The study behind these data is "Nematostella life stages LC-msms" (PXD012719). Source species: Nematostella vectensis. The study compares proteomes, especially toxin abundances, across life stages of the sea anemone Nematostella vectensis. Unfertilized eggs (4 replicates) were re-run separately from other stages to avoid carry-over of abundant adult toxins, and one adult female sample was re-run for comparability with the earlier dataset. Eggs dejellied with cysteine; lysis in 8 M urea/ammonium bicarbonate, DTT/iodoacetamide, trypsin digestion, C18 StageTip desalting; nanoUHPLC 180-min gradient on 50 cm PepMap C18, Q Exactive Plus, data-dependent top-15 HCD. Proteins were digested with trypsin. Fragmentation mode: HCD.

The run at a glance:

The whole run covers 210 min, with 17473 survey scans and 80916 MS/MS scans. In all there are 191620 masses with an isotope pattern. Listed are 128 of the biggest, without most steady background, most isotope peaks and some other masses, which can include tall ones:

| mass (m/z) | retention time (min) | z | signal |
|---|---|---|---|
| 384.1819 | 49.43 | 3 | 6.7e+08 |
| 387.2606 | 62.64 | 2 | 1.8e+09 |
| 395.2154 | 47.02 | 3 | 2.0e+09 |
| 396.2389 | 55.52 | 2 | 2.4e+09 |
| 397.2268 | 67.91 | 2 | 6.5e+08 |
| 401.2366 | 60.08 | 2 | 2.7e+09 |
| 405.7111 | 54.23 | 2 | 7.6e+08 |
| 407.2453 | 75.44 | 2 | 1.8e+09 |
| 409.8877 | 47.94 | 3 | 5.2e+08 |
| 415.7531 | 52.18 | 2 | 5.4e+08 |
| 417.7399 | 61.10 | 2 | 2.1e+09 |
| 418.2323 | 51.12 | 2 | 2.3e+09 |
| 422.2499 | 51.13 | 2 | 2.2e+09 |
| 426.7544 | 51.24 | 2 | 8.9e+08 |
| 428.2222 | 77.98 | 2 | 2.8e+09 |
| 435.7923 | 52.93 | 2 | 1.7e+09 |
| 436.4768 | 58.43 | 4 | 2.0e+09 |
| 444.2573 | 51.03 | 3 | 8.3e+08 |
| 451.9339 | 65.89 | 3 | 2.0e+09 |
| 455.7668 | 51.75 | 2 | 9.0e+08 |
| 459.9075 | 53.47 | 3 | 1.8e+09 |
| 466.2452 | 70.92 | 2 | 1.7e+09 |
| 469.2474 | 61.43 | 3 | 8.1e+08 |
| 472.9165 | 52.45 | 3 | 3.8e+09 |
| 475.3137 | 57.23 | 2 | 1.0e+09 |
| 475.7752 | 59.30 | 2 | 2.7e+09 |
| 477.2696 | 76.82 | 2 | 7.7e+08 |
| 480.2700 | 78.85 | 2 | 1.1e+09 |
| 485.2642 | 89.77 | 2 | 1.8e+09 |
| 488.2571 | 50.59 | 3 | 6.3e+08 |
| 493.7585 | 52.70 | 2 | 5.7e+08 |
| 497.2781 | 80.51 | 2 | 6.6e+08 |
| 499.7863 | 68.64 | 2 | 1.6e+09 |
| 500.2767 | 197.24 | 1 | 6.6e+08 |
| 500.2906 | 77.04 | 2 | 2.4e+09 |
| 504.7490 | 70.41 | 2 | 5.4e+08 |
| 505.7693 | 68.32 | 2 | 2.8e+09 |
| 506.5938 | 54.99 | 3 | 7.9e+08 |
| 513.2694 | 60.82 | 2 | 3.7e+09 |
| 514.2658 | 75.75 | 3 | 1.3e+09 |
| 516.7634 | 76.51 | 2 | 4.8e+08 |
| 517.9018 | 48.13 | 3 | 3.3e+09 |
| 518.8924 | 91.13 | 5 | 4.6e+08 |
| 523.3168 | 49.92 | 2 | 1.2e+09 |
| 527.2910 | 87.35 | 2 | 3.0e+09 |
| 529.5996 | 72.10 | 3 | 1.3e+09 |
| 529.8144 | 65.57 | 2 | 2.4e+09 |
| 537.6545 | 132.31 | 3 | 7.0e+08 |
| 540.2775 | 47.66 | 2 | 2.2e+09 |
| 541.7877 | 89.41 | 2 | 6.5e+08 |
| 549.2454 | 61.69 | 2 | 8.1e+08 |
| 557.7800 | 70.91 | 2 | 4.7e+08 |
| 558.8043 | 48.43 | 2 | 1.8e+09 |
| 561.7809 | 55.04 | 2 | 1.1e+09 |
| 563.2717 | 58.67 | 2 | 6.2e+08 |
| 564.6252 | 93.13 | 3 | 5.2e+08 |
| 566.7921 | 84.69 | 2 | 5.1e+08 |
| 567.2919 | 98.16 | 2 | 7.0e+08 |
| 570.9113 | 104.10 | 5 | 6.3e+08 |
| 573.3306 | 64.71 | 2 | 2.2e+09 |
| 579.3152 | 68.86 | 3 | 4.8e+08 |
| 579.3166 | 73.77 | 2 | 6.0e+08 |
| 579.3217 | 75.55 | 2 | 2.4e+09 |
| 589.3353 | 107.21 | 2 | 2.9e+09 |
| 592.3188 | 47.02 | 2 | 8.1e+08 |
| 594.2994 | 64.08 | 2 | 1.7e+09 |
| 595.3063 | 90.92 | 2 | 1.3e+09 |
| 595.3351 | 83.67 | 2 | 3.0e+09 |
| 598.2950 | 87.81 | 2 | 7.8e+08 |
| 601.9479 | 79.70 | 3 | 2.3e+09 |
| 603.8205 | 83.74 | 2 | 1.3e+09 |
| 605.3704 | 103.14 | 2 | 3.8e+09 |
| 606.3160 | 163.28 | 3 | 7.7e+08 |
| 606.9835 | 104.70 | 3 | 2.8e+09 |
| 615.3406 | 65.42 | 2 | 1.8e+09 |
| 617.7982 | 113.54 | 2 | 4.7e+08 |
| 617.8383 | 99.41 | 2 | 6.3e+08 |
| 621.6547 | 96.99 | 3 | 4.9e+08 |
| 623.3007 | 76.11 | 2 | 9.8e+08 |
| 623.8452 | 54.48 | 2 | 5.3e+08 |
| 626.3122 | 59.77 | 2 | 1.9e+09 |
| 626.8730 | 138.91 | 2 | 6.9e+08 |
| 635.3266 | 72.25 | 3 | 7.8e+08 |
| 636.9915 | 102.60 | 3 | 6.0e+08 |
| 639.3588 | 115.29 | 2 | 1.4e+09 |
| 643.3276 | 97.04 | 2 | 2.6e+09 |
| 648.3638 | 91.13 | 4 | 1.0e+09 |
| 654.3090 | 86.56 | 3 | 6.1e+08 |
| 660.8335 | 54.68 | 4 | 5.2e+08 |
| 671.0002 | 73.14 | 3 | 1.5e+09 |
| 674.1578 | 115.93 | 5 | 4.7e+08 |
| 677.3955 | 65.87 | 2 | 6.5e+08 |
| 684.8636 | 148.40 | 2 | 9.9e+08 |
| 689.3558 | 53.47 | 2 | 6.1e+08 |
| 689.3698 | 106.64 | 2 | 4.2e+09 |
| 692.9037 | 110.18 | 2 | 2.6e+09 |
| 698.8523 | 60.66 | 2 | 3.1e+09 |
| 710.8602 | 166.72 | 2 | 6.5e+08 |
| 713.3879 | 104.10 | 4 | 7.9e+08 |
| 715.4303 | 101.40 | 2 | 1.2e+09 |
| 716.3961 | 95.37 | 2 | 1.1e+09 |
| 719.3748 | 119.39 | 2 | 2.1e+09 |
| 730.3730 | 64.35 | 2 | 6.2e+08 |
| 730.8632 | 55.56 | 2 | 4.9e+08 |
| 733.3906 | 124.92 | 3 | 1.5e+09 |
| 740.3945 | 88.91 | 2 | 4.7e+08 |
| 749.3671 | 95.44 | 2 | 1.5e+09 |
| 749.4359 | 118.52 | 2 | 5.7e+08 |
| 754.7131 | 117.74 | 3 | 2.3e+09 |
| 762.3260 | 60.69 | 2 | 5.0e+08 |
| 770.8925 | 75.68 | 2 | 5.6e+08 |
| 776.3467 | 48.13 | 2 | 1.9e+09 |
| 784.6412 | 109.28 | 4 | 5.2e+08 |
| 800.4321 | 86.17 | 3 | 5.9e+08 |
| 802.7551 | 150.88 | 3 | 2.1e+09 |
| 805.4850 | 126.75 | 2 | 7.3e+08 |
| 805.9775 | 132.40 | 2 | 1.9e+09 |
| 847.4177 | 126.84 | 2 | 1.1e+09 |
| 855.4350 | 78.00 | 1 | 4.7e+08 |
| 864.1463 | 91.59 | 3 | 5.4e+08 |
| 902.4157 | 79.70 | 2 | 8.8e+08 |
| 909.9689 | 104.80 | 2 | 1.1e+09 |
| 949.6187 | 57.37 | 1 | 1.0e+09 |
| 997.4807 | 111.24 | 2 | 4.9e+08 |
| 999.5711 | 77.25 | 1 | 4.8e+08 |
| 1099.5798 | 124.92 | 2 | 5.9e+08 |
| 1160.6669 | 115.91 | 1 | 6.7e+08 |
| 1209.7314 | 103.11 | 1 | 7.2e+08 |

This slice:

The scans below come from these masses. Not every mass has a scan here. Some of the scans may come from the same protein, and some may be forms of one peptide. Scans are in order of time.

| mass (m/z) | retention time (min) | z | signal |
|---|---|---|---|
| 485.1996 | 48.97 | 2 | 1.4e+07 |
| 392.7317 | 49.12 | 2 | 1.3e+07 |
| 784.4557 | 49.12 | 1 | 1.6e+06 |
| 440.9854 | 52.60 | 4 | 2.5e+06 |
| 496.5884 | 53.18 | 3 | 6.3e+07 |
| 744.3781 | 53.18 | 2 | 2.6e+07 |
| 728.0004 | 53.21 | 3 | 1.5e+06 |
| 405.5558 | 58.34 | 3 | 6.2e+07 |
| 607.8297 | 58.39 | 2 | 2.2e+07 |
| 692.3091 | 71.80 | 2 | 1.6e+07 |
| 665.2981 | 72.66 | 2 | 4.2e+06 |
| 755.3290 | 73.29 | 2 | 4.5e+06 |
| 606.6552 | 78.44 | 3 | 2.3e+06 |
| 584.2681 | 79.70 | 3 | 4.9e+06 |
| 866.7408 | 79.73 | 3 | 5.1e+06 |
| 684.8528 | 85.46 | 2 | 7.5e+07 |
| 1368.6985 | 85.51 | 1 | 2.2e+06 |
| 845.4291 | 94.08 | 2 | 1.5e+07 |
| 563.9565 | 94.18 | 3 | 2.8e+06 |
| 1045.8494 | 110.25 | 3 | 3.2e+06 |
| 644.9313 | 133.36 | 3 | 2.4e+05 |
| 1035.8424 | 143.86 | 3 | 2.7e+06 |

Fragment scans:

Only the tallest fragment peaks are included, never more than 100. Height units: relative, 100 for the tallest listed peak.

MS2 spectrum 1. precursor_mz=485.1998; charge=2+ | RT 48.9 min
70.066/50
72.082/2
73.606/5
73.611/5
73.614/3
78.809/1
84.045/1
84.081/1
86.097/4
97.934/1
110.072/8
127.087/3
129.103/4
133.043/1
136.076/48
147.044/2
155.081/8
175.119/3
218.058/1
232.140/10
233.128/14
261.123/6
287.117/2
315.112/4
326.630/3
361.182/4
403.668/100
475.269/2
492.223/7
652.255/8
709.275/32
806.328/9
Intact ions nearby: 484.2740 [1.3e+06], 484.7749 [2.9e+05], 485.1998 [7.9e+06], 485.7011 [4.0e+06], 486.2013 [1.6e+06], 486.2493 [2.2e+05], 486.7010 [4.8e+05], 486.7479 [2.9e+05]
Peak annotations: 403.67 is y7^2+; 70.07 is immonium P; 136.08 is immonium Y; 709.28 is y6; 233.13 is a2; 232.14 is y2; 806.33 is y7; 652.26 is y5; 155.08 is int(PG); 492.22 is y4; 261.12 is b2; 315.11 is int(PGC[+57.0215]); 361.18 is y3; 175.12 is y1; 326.63 is y5^2+; 127.09 is int(PG-CO); 133.04 is immonium C(cam); 218.06 is int(GC[+57.0215]); 84.05 is immonium E-H2O
Proposed peptide: YPGC[+57.0215]MEGR
Confidence: almost certain
Source protein: phosphoenolpyruvate carboxykinase (GTP) (NEMVEDRAFT_v1g166171, A7S417)

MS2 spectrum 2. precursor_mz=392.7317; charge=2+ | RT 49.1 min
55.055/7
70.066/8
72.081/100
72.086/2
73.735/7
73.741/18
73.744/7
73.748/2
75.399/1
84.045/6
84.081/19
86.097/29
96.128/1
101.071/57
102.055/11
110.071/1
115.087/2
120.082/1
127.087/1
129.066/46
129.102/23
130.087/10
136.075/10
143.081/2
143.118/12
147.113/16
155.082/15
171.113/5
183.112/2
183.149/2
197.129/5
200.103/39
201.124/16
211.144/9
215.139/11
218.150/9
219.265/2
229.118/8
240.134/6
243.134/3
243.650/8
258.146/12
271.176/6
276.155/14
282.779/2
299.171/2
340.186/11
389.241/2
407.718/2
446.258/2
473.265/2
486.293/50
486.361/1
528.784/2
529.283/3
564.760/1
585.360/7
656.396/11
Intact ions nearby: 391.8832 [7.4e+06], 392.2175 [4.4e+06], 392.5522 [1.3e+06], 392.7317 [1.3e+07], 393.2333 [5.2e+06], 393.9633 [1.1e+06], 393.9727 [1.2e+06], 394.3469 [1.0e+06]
Peak annotations: 72.08 is immonium V; 101.07 is a2; 486.29 is y4; 129.07 is b2; 200.10 is b3; 86.10 is immonium L/I; 129.10 is y1-H2O; 84.08 is immonium K-NH3; 147.11 is y1; 276.16 is y2; 258.15 is y2-H2O; 143.12 is int(AV-CO); 215.14 is int(LE-CO); 340.19 is int(PLE); 102.06 is immonium E; 656.40 is y6; 130.09 is y1-NH3; 211.14 is int(PL); 70.07 is immonium P; 243.65 is y4^2+; 585.36 is y5; 84.05 is immonium E-H2O; 271.18 is a4; 171.11 is int(AV); 197.13 is int(VP); 243.13 is int(LE); 183.15 is int(PL-CO); 389.24 is y3; 115.09 is int(AA-CO); 143.08 is int(AA); 299.17 is b4
Proposed peptide: GAAVPLEK
Confidence: almost certain
Source protein: phosphoenolpyruvate carboxykinase (GTP) (NEMVEDRAFT_v1g166171, A7S417)

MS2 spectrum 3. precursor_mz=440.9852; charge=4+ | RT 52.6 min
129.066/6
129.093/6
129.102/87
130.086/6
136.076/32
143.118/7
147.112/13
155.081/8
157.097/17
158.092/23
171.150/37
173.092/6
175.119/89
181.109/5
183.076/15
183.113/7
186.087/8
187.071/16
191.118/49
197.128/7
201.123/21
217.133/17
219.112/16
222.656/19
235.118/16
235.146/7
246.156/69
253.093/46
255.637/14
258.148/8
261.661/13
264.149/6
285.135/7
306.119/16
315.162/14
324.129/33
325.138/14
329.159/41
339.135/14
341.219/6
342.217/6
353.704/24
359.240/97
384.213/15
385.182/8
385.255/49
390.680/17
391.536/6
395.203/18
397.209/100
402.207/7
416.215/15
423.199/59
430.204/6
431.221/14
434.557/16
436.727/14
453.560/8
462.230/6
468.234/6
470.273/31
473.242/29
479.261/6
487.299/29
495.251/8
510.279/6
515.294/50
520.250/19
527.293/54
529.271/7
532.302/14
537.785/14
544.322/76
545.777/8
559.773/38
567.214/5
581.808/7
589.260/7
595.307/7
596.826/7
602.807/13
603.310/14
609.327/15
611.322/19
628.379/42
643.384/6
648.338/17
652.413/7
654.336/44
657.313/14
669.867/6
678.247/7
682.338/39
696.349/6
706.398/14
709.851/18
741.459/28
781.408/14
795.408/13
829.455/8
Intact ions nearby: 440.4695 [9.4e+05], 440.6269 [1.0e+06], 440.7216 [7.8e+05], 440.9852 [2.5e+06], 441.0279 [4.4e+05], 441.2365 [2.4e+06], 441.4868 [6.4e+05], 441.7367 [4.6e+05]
Peak annotations: 359.24 is y3; 175.12 is y1; 544.32 is y5; 246.16 is y2; 423.20 is b4; 527.29 is y5-NH3; 253.09 is b2; 329.16 is b6^2+; 559.77 is b10^2+; 324.13 is b3; 470.27 is y4-NH3; 487.30 is y4; 158.09 is y1-NH3; 520.25 is b5; 395.20 is a4; 306.12 is b3-H2O; 657.31 is b6; 436.73 is prec-NH3^4+; 495.25 is b9^2+; 829.46 is y8; 510.28 is int(PHFK); 669.87 is y12^2+; 342.22 is y3-NH3; 696.35 is int(PHFKGE); 264.15 is y5-NH3^2+; 468.23 is b13^3+; 643.38 is y6
Proposed peptide: HDAVPHFKGEVGQLAR
Confidence: almost certain
Source protein: phosphoenolpyruvate carboxykinase (GTP) (NEMVEDRAFT_v1g166171, A7S417)

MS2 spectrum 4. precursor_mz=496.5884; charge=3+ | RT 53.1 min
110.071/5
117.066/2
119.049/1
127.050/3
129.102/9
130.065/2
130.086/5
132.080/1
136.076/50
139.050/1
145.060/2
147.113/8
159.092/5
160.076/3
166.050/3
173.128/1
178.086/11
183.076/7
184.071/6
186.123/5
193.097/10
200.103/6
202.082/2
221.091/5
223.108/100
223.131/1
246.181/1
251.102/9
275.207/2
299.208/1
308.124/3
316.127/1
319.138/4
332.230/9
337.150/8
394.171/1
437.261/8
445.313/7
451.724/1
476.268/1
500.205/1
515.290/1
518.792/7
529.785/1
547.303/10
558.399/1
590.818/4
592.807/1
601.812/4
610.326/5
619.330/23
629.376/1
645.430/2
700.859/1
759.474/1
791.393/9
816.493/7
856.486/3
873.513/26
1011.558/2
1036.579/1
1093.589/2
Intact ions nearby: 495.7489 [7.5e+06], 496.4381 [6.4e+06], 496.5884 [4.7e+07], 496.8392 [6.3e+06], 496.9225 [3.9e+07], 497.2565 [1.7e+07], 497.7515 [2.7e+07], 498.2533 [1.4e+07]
Peak annotations: 223.11 is a2; 136.08 is immonium Y; 873.51 is y9; 619.33 is y13^2+; 193.10 is int(YG-CO); 547.30 is y11^2+; 251.10 is b2; 129.10 is y1-H2O; 332.23 is y3; 437.26 is y9^2+; 147.11 is y1; 518.79 is y10^2+; 445.31 is y4; 816.49 is y8; 184.07 is int(NS-H2O); 130.09 is y1-NH3; 186.12 is int(GK); 221.09 is int(YG); 610.33 is y13-H2O^2+; 590.82 is y12^2+; 856.49 is y9-NH3; 127.05 is int(GS-H2O); 308.12 is b3; 1093.59 is y11; 145.06 is int(GS); 202.08 is int(NS); 275.21 is y2; 645.43 is y6; 117.07 is int(GS-CO); 558.40 is y5; 700.86 is y14^2+; 1036.58 is y10; 759.47 is y7; 316.13 is int(GGNS); 299.21 is int(LGK)
Proposed peptide: SYGSGYGGNSLLGKK
Confidence: almost certain
Source protein: phosphoenolpyruvate carboxykinase (GTP) (NEMVEDRAFT_v1g166171, A7S417)

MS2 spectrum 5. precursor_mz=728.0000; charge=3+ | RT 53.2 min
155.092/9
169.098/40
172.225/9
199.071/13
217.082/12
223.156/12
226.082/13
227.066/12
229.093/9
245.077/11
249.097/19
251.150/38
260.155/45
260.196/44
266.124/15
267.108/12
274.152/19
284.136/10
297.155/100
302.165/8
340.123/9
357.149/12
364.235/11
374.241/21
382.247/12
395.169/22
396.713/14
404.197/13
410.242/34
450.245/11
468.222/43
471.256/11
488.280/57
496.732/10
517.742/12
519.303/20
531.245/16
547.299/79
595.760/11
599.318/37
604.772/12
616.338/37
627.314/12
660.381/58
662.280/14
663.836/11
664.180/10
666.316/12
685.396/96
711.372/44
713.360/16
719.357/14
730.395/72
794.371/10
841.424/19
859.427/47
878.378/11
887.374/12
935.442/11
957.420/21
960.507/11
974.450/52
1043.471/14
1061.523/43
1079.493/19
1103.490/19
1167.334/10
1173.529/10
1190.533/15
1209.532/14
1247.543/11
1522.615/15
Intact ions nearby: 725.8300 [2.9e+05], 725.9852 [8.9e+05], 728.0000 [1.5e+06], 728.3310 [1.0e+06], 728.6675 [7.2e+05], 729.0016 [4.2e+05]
Peak annotations: 297.16 is b3; 547.30 is b5; 730.40 is y6; 660.38 is b6; 488.28 is y4; 974.45 is y8; 859.43 is y7; 260.20 is y2; 468.22 is b8^2+; 169.10 is b2; 251.15 is int(IH); 616.34 is y5; 599.32 is y5-NH3; 410.24 is b4; 374.24 is y3; 957.42 is y8-NH3; 519.30 is a5; 274.15 is b5^2+; 1103.49 is y9; 1079.49 is b10; 841.42 is y7-H2O; 713.36 is y6-NH3; 531.25 is b10-H2O^2+; 1190.53 is y10; 1522.62 is y13; 662.28 is b12^2+; 199.07 is int(SE-H2O); 223.16 is int(IH-CO); 227.07 is int(ED-H2O); 217.08 is int(SE); 604.77 is b11^2+; 357.15 is int(NQN); 382.25 is a4; 245.08 is int(ED); 471.26 is y4-NH3; 450.25 is int(AQIH); 878.38 is y15-NH3^2+; 935.44 is b8; 1247.54 is y11; 595.76 is y10^2+; 364.24 is int(IHI); 496.73 is b9^2+; 229.09 is int(NN)
Proposed peptide: PAQIHIC[+57.0215]DGSEDENQNNIK
Confidence: almost certain
Source protein: phosphoenolpyruvate carboxykinase (GTP) (NEMVEDRAFT_v1g166171, A7S417)

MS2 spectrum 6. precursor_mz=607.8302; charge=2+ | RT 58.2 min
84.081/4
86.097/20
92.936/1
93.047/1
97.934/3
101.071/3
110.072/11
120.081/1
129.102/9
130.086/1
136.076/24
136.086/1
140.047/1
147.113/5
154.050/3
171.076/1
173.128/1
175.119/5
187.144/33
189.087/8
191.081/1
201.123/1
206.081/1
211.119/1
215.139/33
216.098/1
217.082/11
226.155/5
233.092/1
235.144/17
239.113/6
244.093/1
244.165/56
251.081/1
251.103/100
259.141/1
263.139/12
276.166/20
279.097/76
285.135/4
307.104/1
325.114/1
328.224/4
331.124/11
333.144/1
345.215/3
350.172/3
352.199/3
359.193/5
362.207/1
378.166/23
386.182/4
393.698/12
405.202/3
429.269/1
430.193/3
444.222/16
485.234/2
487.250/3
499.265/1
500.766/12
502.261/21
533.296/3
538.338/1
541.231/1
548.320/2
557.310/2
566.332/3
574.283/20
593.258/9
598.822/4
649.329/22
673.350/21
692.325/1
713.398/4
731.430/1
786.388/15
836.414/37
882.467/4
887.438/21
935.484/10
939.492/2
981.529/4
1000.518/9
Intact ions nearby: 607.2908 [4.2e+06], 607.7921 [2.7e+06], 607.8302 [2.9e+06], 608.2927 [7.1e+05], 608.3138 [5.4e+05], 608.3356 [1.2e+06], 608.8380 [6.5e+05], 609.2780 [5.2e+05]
Peak annotations: 215.14 is b2; 187.14 is a2; 649.33 is y5; 502.26 is y4; 887.44 is y7; 276.17 is y2; 86.10 is immonium L/I; 444.22 is y7^2+; 786.39 is y6; 500.77 is y8^2+; 393.70 is y6^2+; 110.07 is immonium H; 1000.52 is y8; 175.12 is y1; 598.82 is prec-H2O^2+; 328.22 is b3; 713.40 is b6; 386.18 is int(THF); 566.33 is b5; 352.20 is int(ITH); 939.49 is b8; 557.31 is y9^2+; 548.32 is b5-H2O; 485.23 is y4-NH3; 429.27 is b4; 120.08 is immonium F; 538.34 is a5; 499.27 is int(ITHF); 259.14 is y2-NH3
Proposed peptide: TLITHFPETR
Confidence: almost certain
Source protein: phosphoenolpyruvate carboxykinase (GTP) (NEMVEDRAFT_v1g166171, A7S417)
Likely interfering peptide: DYVYVSQDPK, charge 2, m/z 607.29; its peaks: 147.11 is y1; 244.17 is y2; 279.10 is b2; 359.19 is y3; 378.17 is b3; 487.25 is y4; 541.23 is b4; 574.28 is y5; 673.35 is y6; 836.41 is y7; 935.48 is y8

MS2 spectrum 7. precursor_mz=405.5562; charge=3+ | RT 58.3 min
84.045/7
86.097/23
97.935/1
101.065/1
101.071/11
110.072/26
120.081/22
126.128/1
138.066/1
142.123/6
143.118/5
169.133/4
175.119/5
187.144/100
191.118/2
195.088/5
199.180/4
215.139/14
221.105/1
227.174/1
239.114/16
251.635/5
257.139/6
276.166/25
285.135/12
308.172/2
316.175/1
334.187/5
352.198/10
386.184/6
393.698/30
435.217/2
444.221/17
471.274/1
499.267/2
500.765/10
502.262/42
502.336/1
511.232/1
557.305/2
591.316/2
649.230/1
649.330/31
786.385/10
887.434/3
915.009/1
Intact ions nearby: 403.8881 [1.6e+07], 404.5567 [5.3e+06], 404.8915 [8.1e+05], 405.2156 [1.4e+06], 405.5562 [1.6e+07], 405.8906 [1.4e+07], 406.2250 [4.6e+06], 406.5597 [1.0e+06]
Same neutral mass as scan 6, in a different charge state and at about the same time. Shared peaks include scan 6's y4, y5, y6, y6^2+, y7, y7^2+, y8^2+ and y9^2+.
Peak annotations: 187.14 is a2; 502.26 is y4; 649.33 is y5; 393.70 is y6^2+; 110.07 is immonium H; 276.17 is y2; 86.10 is immonium L/I; 120.08 is immonium F; 444.22 is y7^2+; 239.11 is int(TH); 215.14 is b2; 285.14 is int(HF); 352.20 is int(ITH); 500.77 is y8^2+; 786.39 is y6; 84.05 is immonium E-H2O; 257.14 is int(HF-CO); 386.18 is int(THF); 334.19 is int(ITH-H2O); 251.64 is y4^2+; 175.12 is y1; 199.18 is int(LI-CO); 887.43 is y7; 499.27 is int(ITHF); 435.22 is y7-H2O^2+; 557.31 is y9^2+; 221.11 is int(TH-H2O); 511.23 is int(HFPE); 227.17 is int(LI)
Proposed peptide: TLITHFPETR
Confidence: almost certain
Source protein: phosphoenolpyruvate carboxykinase (GTP) (NEMVEDRAFT_v1g166171, A7S417)

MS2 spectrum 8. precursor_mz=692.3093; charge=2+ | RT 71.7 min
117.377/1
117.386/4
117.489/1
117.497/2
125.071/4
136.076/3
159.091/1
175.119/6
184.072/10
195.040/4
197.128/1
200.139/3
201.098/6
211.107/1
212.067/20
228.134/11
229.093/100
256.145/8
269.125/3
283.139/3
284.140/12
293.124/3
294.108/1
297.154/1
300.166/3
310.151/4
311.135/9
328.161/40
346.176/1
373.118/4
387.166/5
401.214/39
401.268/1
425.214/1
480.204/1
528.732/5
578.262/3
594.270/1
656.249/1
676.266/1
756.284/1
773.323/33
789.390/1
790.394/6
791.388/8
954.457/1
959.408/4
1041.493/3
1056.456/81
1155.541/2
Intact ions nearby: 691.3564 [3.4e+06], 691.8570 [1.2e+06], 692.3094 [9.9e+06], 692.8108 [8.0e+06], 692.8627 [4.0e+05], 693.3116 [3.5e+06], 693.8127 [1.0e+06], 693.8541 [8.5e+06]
Peak annotations: 229.09 is b2; 1056.46 is y8; 328.16 is b3; 401.21 is y3; 773.32 is y6; 212.07 is b2-NH3; 284.14 is int(PW); 311.14 is b3-NH3; 256.15 is int(PW-CO); 201.10 is a2; 175.12 is y1; 528.73 is y8^2+; 387.17 is y6^2+; 959.41 is y7; 373.12 is int(PC[+57.0215]D); 310.15 is b3-H2O; 578.26 is y9^2+; 300.17 is a3; 656.25 is int(PWPC[+57.0215]D); 676.27 is y5; 197.13 is int(VP); 159.09 is immonium W; 594.27 is b5-NH3; 425.21 is b4; 480.20 is y7^2+
Proposed peptide: NNVPWPC[+57.0215]DPER
Confidence: almost certain
Source protein: phosphoenolpyruvate carboxykinase (GTP) (NEMVEDRAFT_v1g166171, A7S417)

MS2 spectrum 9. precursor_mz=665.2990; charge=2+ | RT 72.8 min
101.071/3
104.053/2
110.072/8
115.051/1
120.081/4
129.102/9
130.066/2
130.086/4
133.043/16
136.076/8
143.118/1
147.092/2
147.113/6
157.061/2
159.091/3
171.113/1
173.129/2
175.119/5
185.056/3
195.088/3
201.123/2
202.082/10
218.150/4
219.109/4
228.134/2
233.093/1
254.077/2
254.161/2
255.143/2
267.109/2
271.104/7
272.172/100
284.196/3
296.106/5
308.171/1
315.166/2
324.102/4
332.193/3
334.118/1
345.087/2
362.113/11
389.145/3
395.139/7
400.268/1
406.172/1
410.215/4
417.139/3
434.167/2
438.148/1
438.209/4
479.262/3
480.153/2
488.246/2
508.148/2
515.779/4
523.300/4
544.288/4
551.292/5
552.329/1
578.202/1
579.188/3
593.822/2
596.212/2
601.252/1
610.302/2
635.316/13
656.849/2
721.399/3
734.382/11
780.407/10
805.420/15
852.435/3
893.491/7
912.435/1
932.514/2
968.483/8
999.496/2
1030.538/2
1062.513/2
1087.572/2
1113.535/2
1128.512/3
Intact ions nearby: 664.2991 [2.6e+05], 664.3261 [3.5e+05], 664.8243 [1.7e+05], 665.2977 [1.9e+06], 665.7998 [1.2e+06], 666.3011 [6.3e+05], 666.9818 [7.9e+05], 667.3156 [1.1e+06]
Peak annotations: 272.17 is y2; 133.04 is immonium C(cam); 805.42 is y7; 635.32 is y5; 734.38 is y6; 362.11 is b3; 202.08 is b2; 968.48 is y8; 136.08 is immonium Y; 395.14 is int(C[+57.0215]YA); 175.12 is y1; 296.11 is int(C[+57.0215]Y-CO); 120.08 is immonium F; 324.10 is int(C[+57.0215]Y); 1128.51 is y9; 579.19 is b5-NH3; 185.06 is b2-NH3; 345.09 is b3-NH3; 596.21 is b5; 255.14 is y2-NH3; 488.25 is y4; 508.15 is b4-NH3; 254.16 is y2-H2O; 578.20 is b5-H2O; 171.11 is int(AV); 334.12 is a3; 143.12 is int(AV-CO)
Proposed peptide: SNC[+57.0215]YAVFTDPR
Confidence: almost certain
Source protein: phosphoenolpyruvate carboxykinase (GTP) (NEMVEDRAFT_v1g166171, A7S417)

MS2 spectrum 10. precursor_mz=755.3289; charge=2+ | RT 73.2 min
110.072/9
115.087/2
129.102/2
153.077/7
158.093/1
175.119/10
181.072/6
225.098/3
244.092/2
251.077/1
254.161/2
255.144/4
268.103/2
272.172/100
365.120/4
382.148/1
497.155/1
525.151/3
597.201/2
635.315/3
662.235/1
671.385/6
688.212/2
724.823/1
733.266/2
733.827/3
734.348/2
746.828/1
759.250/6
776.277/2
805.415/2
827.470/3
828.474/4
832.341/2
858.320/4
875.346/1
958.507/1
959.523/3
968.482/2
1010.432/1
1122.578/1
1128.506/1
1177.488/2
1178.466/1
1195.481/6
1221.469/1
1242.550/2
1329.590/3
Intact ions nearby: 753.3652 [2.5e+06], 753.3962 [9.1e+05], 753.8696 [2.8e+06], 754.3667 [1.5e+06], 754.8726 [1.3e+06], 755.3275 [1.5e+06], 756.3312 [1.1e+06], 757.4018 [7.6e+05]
Compared with scan 9, the neutral mass is about 180.06 Da heavier. The peaks in common include scan 9's y1, y2, y5, y7, y8 and y9. Shifted by that mass: scan 9's b2 to 382.15 (b3 here), b5 to 776.28 (b6 here).
Peak annotations: 272.17 is y2; 175.12 is y1; 110.07 is immonium H; 153.08 is a1; 181.07 is b1; 759.25 is b6-NH3; 365.12 is b3-NH3; 255.14 is y2-NH3; 858.32 is b7-NH3; 525.15 is b4-NH3; 1329.59 is y11; 635.32 is y5; 805.42 is y7; 688.21 is b5-NH3; 968.48 is y8; 1242.55 is y10; 254.16 is y2-H2O; 776.28 is b6; 268.10 is b2; 875.35 is b7; 1128.51 is y9; 382.15 is b3; 1221.47 is b10-NH3; 158.09 is y1-NH3
Proposed peptide: [+43.0058]-HSNC[+57.0215]YAVFTDPR
Confidence: highly likely
Source protein: phosphoenolpyruvate carboxykinase (GTP) (NEMVEDRAFT_v1g166171, A7S417)

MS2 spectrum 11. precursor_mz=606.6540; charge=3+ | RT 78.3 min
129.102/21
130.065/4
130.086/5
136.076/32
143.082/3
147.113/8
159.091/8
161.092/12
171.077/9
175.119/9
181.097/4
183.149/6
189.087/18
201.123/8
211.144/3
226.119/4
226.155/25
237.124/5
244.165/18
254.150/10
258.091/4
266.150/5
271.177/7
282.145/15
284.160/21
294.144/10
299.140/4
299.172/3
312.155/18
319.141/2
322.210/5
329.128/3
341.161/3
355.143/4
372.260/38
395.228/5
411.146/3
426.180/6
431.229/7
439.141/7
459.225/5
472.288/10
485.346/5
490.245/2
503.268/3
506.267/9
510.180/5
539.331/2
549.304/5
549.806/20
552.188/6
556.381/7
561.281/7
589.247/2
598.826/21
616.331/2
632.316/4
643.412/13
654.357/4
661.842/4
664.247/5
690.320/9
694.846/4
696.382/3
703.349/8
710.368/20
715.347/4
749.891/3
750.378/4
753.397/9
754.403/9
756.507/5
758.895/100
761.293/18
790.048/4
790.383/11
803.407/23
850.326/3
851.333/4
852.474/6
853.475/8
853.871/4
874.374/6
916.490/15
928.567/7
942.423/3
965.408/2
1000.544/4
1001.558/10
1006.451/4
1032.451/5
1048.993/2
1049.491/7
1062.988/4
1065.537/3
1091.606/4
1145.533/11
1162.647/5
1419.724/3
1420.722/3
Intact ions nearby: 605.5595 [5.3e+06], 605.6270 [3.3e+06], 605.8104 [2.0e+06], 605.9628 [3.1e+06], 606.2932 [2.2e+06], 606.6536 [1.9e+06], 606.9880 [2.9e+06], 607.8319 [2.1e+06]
Peak annotations: 758.90 is y14^2+; 372.26 is y3; 136.08 is immonium Y; 129.10 is y1-H2O; 284.16 is b3-H2O; 710.37 is y13^2+; 189.09 is b2; 643.41 is y6; 161.09 is a2; 171.08 is b2-H2O; 506.27 is y14^3+; 147.11 is y1; 556.38 is y5; 426.18 is int(PPC[+57.0215]A); 395.23 is int(SLPP); 322.21 is y6^2+; 485.35 is y4; 130.09 is y1-NH3; 1162.65 is y11; 355.14 is int(PPC[+57.0215]); 750.38 is y14-NH3^2+; 1091.61 is y10; 661.84 is y12^2+; 749.89 is y14-H2O^2+; 329.13 is int(PC[+57.0215]A); 1420.72 is y13 13C; 1419.72 is y13; 589.25 is int(PPC[+57.0215]AY)
Proposed peptide: TSLPPC[+57.0215]AYGDLSALPKK
Confidence: almost certain
Source protein: phosphoenolpyruvate carboxykinase (GTP) (NEMVEDRAFT_v1g166171, A7S417)

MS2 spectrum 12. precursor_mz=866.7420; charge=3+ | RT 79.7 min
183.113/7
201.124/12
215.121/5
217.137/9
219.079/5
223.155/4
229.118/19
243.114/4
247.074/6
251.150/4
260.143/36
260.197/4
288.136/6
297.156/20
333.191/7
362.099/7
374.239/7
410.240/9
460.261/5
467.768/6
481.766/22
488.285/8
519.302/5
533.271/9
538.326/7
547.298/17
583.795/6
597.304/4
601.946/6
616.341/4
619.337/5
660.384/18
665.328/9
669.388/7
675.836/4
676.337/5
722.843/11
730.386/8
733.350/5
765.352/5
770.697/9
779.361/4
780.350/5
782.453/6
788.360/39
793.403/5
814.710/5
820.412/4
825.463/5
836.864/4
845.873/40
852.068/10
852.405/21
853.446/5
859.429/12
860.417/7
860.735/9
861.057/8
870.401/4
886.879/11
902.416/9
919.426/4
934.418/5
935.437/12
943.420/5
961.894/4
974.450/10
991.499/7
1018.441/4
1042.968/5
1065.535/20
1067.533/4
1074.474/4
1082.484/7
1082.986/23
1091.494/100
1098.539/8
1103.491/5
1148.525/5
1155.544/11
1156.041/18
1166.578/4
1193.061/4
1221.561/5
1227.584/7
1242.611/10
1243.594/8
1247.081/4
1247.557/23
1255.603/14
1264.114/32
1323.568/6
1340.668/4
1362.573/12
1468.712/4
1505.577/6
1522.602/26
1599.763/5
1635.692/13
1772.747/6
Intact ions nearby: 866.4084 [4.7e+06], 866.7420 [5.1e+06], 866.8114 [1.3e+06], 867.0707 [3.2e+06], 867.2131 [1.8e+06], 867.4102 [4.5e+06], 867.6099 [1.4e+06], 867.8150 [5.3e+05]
Against scan 5, this peptide measures about 416.23 Da heavier. Shared peaks include scan 5's y4, y5, y6, y7, y8, y9, y11 and y13. Shifted by that mass, divided by the ion's charge: that scan's b8^2+ to 676.34 (b11^2+ here).
Peak annotations: 1091.49 is y19^2+; 1522.60 is y13; 1082.99 is y19-NH3^2+; 1247.56 is y11; 297.16 is int(PAQ); 660.38 is int(PAQIHI); 547.30 is int(PAQIH); 1635.69 is y14; 859.43 is y7; 1362.57 is y12; 886.88 is y15^2+; 974.45 is y8; 860.74 is prec-H2O^3+; 410.24 is int(PAQI); 861.06 is prec-NH3^3+; 730.39 is y6; 488.29 is y4; 374.24 is y3; 1082.48 is y19-H2O^2+; 1505.58 is y13-NH3; 1772.75 is y15; 943.42 is y16^2+; 1103.49 is y9; 1042.97 is y18^2+; 676.34 is b11^2+; 934.42 is y16-H2O^2+; 243.11 is b2-H2O; 616.34 is y5; 260.20 is y2
Proposed peptide: LM[+15.9949]K[+27.9949]PAQIHIC[+57.0215]DGSEDENQNNIK
Confidence: more likely than not
Close rivals: [+27.9949]-LM[+15.9949]KPAQIHIC[+57.0215]DGSEDENQNNIK - less likely
Same sequence; the site is what is uncertain.
Source protein: phosphoenolpyruvate carboxykinase (GTP) (NEMVEDRAFT_v1g166171, A7S417)

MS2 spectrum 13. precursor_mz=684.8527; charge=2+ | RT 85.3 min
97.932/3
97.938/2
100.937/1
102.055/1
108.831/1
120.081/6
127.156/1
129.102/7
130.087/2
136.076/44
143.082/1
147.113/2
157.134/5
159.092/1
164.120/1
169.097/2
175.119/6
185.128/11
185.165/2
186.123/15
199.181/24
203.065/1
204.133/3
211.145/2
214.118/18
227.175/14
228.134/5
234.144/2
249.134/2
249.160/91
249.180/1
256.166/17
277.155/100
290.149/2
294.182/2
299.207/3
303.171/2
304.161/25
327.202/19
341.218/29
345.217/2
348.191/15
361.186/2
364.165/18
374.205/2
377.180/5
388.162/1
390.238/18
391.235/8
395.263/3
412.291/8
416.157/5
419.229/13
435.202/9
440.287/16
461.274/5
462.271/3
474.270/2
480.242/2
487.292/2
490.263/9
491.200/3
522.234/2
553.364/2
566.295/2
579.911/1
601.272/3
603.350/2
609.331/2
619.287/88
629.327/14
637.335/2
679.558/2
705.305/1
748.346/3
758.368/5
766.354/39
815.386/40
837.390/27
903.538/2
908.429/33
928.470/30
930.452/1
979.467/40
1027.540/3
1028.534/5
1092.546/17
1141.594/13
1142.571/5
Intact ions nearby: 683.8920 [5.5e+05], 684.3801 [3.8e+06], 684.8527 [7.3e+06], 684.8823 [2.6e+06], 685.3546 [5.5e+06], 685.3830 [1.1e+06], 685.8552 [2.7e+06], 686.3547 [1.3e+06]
Peak annotations: 277.16 is b2; 249.16 is a2; 619.29 is y6; 136.08 is immonium Y; 979.47 is y10; 766.35 is y7; 908.43 is y9; 837.39 is y8; 327.20 is int(IAAA); 214.12 is int(AAA); 390.24 is b3; 364.17 is y3; 1092.55 is y11; 256.17 is int(IAA); 348.19 is int(YIA); 186.12 is y2-H2O; 419.23 is int(YIAA); 185.13 is int(IA); 435.20 is y4; 129.10 is y1-H2O; 120.08 is immonium F; 416.16 is int(PSAC[+57.0215]); 157.13 is int(IA-CO); 461.27 is b4; 204.13 is y2; 601.27 is y6-H2O; 748.35 is y7-H2O; 522.23 is y5; 603.35 is b6; 361.19 is int(AAAF); 290.15 is int(AAF); 147.11 is y1; 130.09 is y1-NH3; 143.08 is int(AA)
Proposed peptide: IYIAAAFPSAC[+57.0215]GK
Confidence: almost certain
Source protein: phosphoenolpyruvate carboxykinase (GTP) (NEMVEDRAFT_v1g166171, A7S417)

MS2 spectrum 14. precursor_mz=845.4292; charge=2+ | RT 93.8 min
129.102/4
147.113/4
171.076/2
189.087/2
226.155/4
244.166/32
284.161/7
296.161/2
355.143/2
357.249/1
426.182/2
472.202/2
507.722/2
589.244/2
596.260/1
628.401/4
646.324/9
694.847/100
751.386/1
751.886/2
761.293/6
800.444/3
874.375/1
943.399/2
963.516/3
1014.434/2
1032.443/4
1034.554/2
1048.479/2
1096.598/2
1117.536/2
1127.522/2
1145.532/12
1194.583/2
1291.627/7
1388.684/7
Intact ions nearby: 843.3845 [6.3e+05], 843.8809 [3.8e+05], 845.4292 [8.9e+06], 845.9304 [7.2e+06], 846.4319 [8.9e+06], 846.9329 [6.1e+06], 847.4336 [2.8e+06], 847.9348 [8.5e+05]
Relative to scan 11, the neutral mass is about 128.10 Da lighter. The peaks in common include scan 11's b2 and y1. Shifted by that mass: that scan's y3 to 244.17 (y2 here), y4 to 357.25 (y3 here), y10 to 963.52 (y9 here), y11 to 1034.55 (y10 here), y13 to 1291.63 (y12 here).
Peak annotations: 694.85 is y13^2+; 244.17 is y2; 646.32 is y12^2+; 1291.63 is y12; 284.16 is b3-H2O; 1388.68 is y13; 226.16 is y2-H2O; 147.11 is y1; 129.10 is y1-H2O; 628.40 is y6; 963.52 is y9; 800.44 is y8; 355.14 is int(PPC[+57.0215]); 1194.58 is y11; 189.09 is b2; 426.18 is int(PPC[+57.0215]A); 171.08 is b2-H2O; 1034.55 is y10; 589.24 is int(PPC[+57.0215]AY); 751.89 is y14^2+ 13C; 357.25 is y3; 751.39 is y14^2+
Proposed peptide: TSLPPC[+57.0215]AYGDLSALPK
Confidence: almost certain
Source protein: phosphoenolpyruvate carboxykinase (GTP) (NEMVEDRAFT_v1g166171, A7S417)

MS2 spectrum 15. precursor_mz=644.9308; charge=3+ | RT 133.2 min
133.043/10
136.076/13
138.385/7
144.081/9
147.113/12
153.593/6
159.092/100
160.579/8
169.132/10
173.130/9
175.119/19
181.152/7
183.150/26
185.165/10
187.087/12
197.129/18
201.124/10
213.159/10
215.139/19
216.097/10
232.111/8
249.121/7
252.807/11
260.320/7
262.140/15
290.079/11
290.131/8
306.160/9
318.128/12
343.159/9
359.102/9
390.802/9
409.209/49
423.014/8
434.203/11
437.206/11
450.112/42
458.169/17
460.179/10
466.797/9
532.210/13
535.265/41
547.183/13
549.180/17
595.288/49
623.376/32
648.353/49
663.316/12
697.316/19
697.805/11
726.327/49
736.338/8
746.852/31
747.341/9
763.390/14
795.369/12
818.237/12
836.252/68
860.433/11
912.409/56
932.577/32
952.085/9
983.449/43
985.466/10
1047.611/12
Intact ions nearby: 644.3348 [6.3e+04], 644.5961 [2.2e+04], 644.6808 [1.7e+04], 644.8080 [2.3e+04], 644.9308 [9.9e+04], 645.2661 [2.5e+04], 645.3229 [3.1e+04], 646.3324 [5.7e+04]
Peak annotations: 159.09 is immonium W; 836.25 is b7; 912.41 is y6; 409.21 is y3; 595.29 is y4; 726.33 is y5; 983.45 is y7; 450.11 is b3; 549.18 is b4; 262.14 is y2; 147.11 is y1; 318.13 is int(WM); 818.24 is b7-H2O; 290.08 is b2; 133.04 is a1; 290.13 is int(WM-CO)
Proposed peptide: C[+57.0215]EC[+57.0215]VGDDIAWMWFDK selected as M+1
Confidence: almost certain
Source protein: phosphoenolpyruvate carboxykinase (GTP) (NEMVEDRAFT_v1g166171, A7S417)

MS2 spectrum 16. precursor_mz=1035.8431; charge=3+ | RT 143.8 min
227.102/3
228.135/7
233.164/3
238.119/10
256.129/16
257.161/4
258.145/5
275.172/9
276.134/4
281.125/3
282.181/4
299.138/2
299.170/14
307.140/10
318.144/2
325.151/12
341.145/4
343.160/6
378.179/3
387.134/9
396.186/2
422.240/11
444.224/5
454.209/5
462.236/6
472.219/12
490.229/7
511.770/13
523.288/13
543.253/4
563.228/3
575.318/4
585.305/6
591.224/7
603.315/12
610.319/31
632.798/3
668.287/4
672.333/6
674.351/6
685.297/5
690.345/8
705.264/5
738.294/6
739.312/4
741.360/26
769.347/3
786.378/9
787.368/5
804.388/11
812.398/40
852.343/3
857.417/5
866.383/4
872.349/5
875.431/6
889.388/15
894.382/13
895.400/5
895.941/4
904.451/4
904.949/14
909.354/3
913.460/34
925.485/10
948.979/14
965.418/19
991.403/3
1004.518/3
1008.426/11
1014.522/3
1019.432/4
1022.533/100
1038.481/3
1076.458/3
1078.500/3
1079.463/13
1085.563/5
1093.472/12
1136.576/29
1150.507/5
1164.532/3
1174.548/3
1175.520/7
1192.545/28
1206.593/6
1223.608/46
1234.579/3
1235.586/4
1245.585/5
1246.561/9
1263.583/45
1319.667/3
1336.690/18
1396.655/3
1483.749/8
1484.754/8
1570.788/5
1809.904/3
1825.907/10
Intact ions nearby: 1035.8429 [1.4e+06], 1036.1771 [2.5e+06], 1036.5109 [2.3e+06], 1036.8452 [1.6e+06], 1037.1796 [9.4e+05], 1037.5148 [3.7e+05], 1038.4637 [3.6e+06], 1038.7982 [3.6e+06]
Peak annotations: 1022.53 is y9; 1223.61 is y11; 1263.58 is b12; 812.40 is y7; 610.32 is y5; 1136.58 is y10; 1192.55 is b11; 741.36 is y6; 1336.69 is y12; 889.39 is b8; 299.17 is b3; 523.29 is y4; 511.77 is y9^2+; 1093.47 is b10; 422.24 is y3; 925.49 is y8; 1246.56 is b12-NH3; 275.17 is y2; 387.13 is int(PEC[+57.0215]); 1484.75 is y13 13C; 1483.75 is y13; 228.14 is int(IN); 591.22 is int(PEC[+57.0215]GF); 1175.52 is b11-NH3; 462.24 is int(FLSN); 738.29 is int(PEC[+57.0215]GFF); 343.16 is int(AP[+15.9949]GT); 1206.59 is y11-NH3; 1570.79 is y14; 685.30 is b6; 258.15 is y2-NH3; 282.18 is int(PIA); 1019.43 is b9-NH3; 257.16 is y2-H2O; 1235.59 is a12; 276.13 is int(FQ); 341.15 is int(NPE); 1004.52 is y9-H2O; 227.10 is int(PE); 1076.46 is b10-NH3; 1319.67 is y12-NH3
Proposed peptide: AINPEC[+57.0215]GFFGVAP[+15.9949]GTSFLSNPIAMSTFQK selected as M+1
Confidence: highly likely
Source protein: phosphoenolpyruvate carboxykinase (GTP) (NEMVEDRAFT_v1g166171, A7S417)

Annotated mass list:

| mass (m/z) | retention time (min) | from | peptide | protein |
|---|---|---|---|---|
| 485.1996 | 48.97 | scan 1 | YPGC[+57.0215]MEGR | phosphoenolpyruvate carboxykinase (GTP) (A7S417) |
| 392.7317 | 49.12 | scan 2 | GAAVPLEK | phosphoenolpyruvate carboxykinase (GTP) (A7S417) |
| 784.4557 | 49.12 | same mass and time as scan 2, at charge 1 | GAAVPLEK | phosphoenolpyruvate carboxykinase (GTP) (A7S417) |
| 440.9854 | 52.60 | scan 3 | HDAVPHFKGEVGQLAR | phosphoenolpyruvate carboxykinase (GTP) (A7S417) |
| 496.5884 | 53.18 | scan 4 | SYGSGYGGNSLLGKK | phosphoenolpyruvate carboxykinase (GTP) (A7S417) |
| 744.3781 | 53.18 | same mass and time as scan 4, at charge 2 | SYGSGYGGNSLLGKK | phosphoenolpyruvate carboxykinase (GTP) (A7S417) |
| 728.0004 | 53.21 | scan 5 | PAQIHIC[+57.0215]DGSEDENQNNIK | phosphoenolpyruvate carboxykinase (GTP) (A7S417) |
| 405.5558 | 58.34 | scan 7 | TLITHFPETR | phosphoenolpyruvate carboxykinase (GTP) (A7S417) |
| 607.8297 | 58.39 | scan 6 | TLITHFPETR | phosphoenolpyruvate carboxykinase (GTP) (A7S417) |
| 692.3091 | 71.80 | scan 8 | NNVPWPC[+57.0215]DPER | phosphoenolpyruvate carboxykinase (GTP) (A7S417) |
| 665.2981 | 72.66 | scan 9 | SNC[+57.0215]YAVFTDPR | phosphoenolpyruvate carboxykinase (GTP) (A7S417) |
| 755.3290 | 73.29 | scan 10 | [+43.0058]-HSNC[+57.0215]YAVFTDPR | phosphoenolpyruvate carboxykinase (GTP) (A7S417) |
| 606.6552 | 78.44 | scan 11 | TSLPPC[+57.0215]AYGDLSALPKK | phosphoenolpyruvate carboxykinase (GTP) (A7S417) |
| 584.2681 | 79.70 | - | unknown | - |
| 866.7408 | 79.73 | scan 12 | LM[+15.9949]K[+27.9949]PAQIHIC[+57.0215]DGSEDENQNNIK (site uncertain) | phosphoenolpyruvate carboxykinase (GTP) (A7S417) |
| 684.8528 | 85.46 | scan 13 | IYIAAAFPSAC[+57.0215]GK | phosphoenolpyruvate carboxykinase (GTP) (A7S417) |
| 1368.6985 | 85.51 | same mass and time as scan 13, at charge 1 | IYIAAAFPSAC[+57.0215]GK | phosphoenolpyruvate carboxykinase (GTP) (A7S417) |
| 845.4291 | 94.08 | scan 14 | TSLPPC[+57.0215]AYGDLSALPK | phosphoenolpyruvate carboxykinase (GTP) (A7S417) |
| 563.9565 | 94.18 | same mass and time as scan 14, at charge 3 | TSLPPC[+57.0215]AYGDLSALPK | phosphoenolpyruvate carboxykinase (GTP) (A7S417) |
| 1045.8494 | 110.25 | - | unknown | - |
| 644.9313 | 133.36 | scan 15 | C[+57.0215]EC[+57.0215]VGDDIAWMWFDK selected as M+1 | phosphoenolpyruvate carboxykinase (GTP) (A7S417) |
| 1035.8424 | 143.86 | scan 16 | AINPEC[+57.0215]GFFGVAP[+15.9949]GTSFLSNPIAMSTFQK selected as M+1 | phosphoenolpyruvate carboxykinase (GTP) (A7S417) |

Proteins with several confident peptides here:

- Scans 1, 2, 3, 4, 5, 6, 7, 8, 9, 10, 11, 12, 13, 14, 15 and 16: 15 peptides of phosphoenolpyruvate carboxykinase (GTP) (NEMVEDRAFT_v1g166171, A7S417). These scans cover residues 6-22, 33-54, 60-79, 96-111, 127-134, 202-222, 226-240, 274-286, 301-315 and 321-349 of its 627 residues.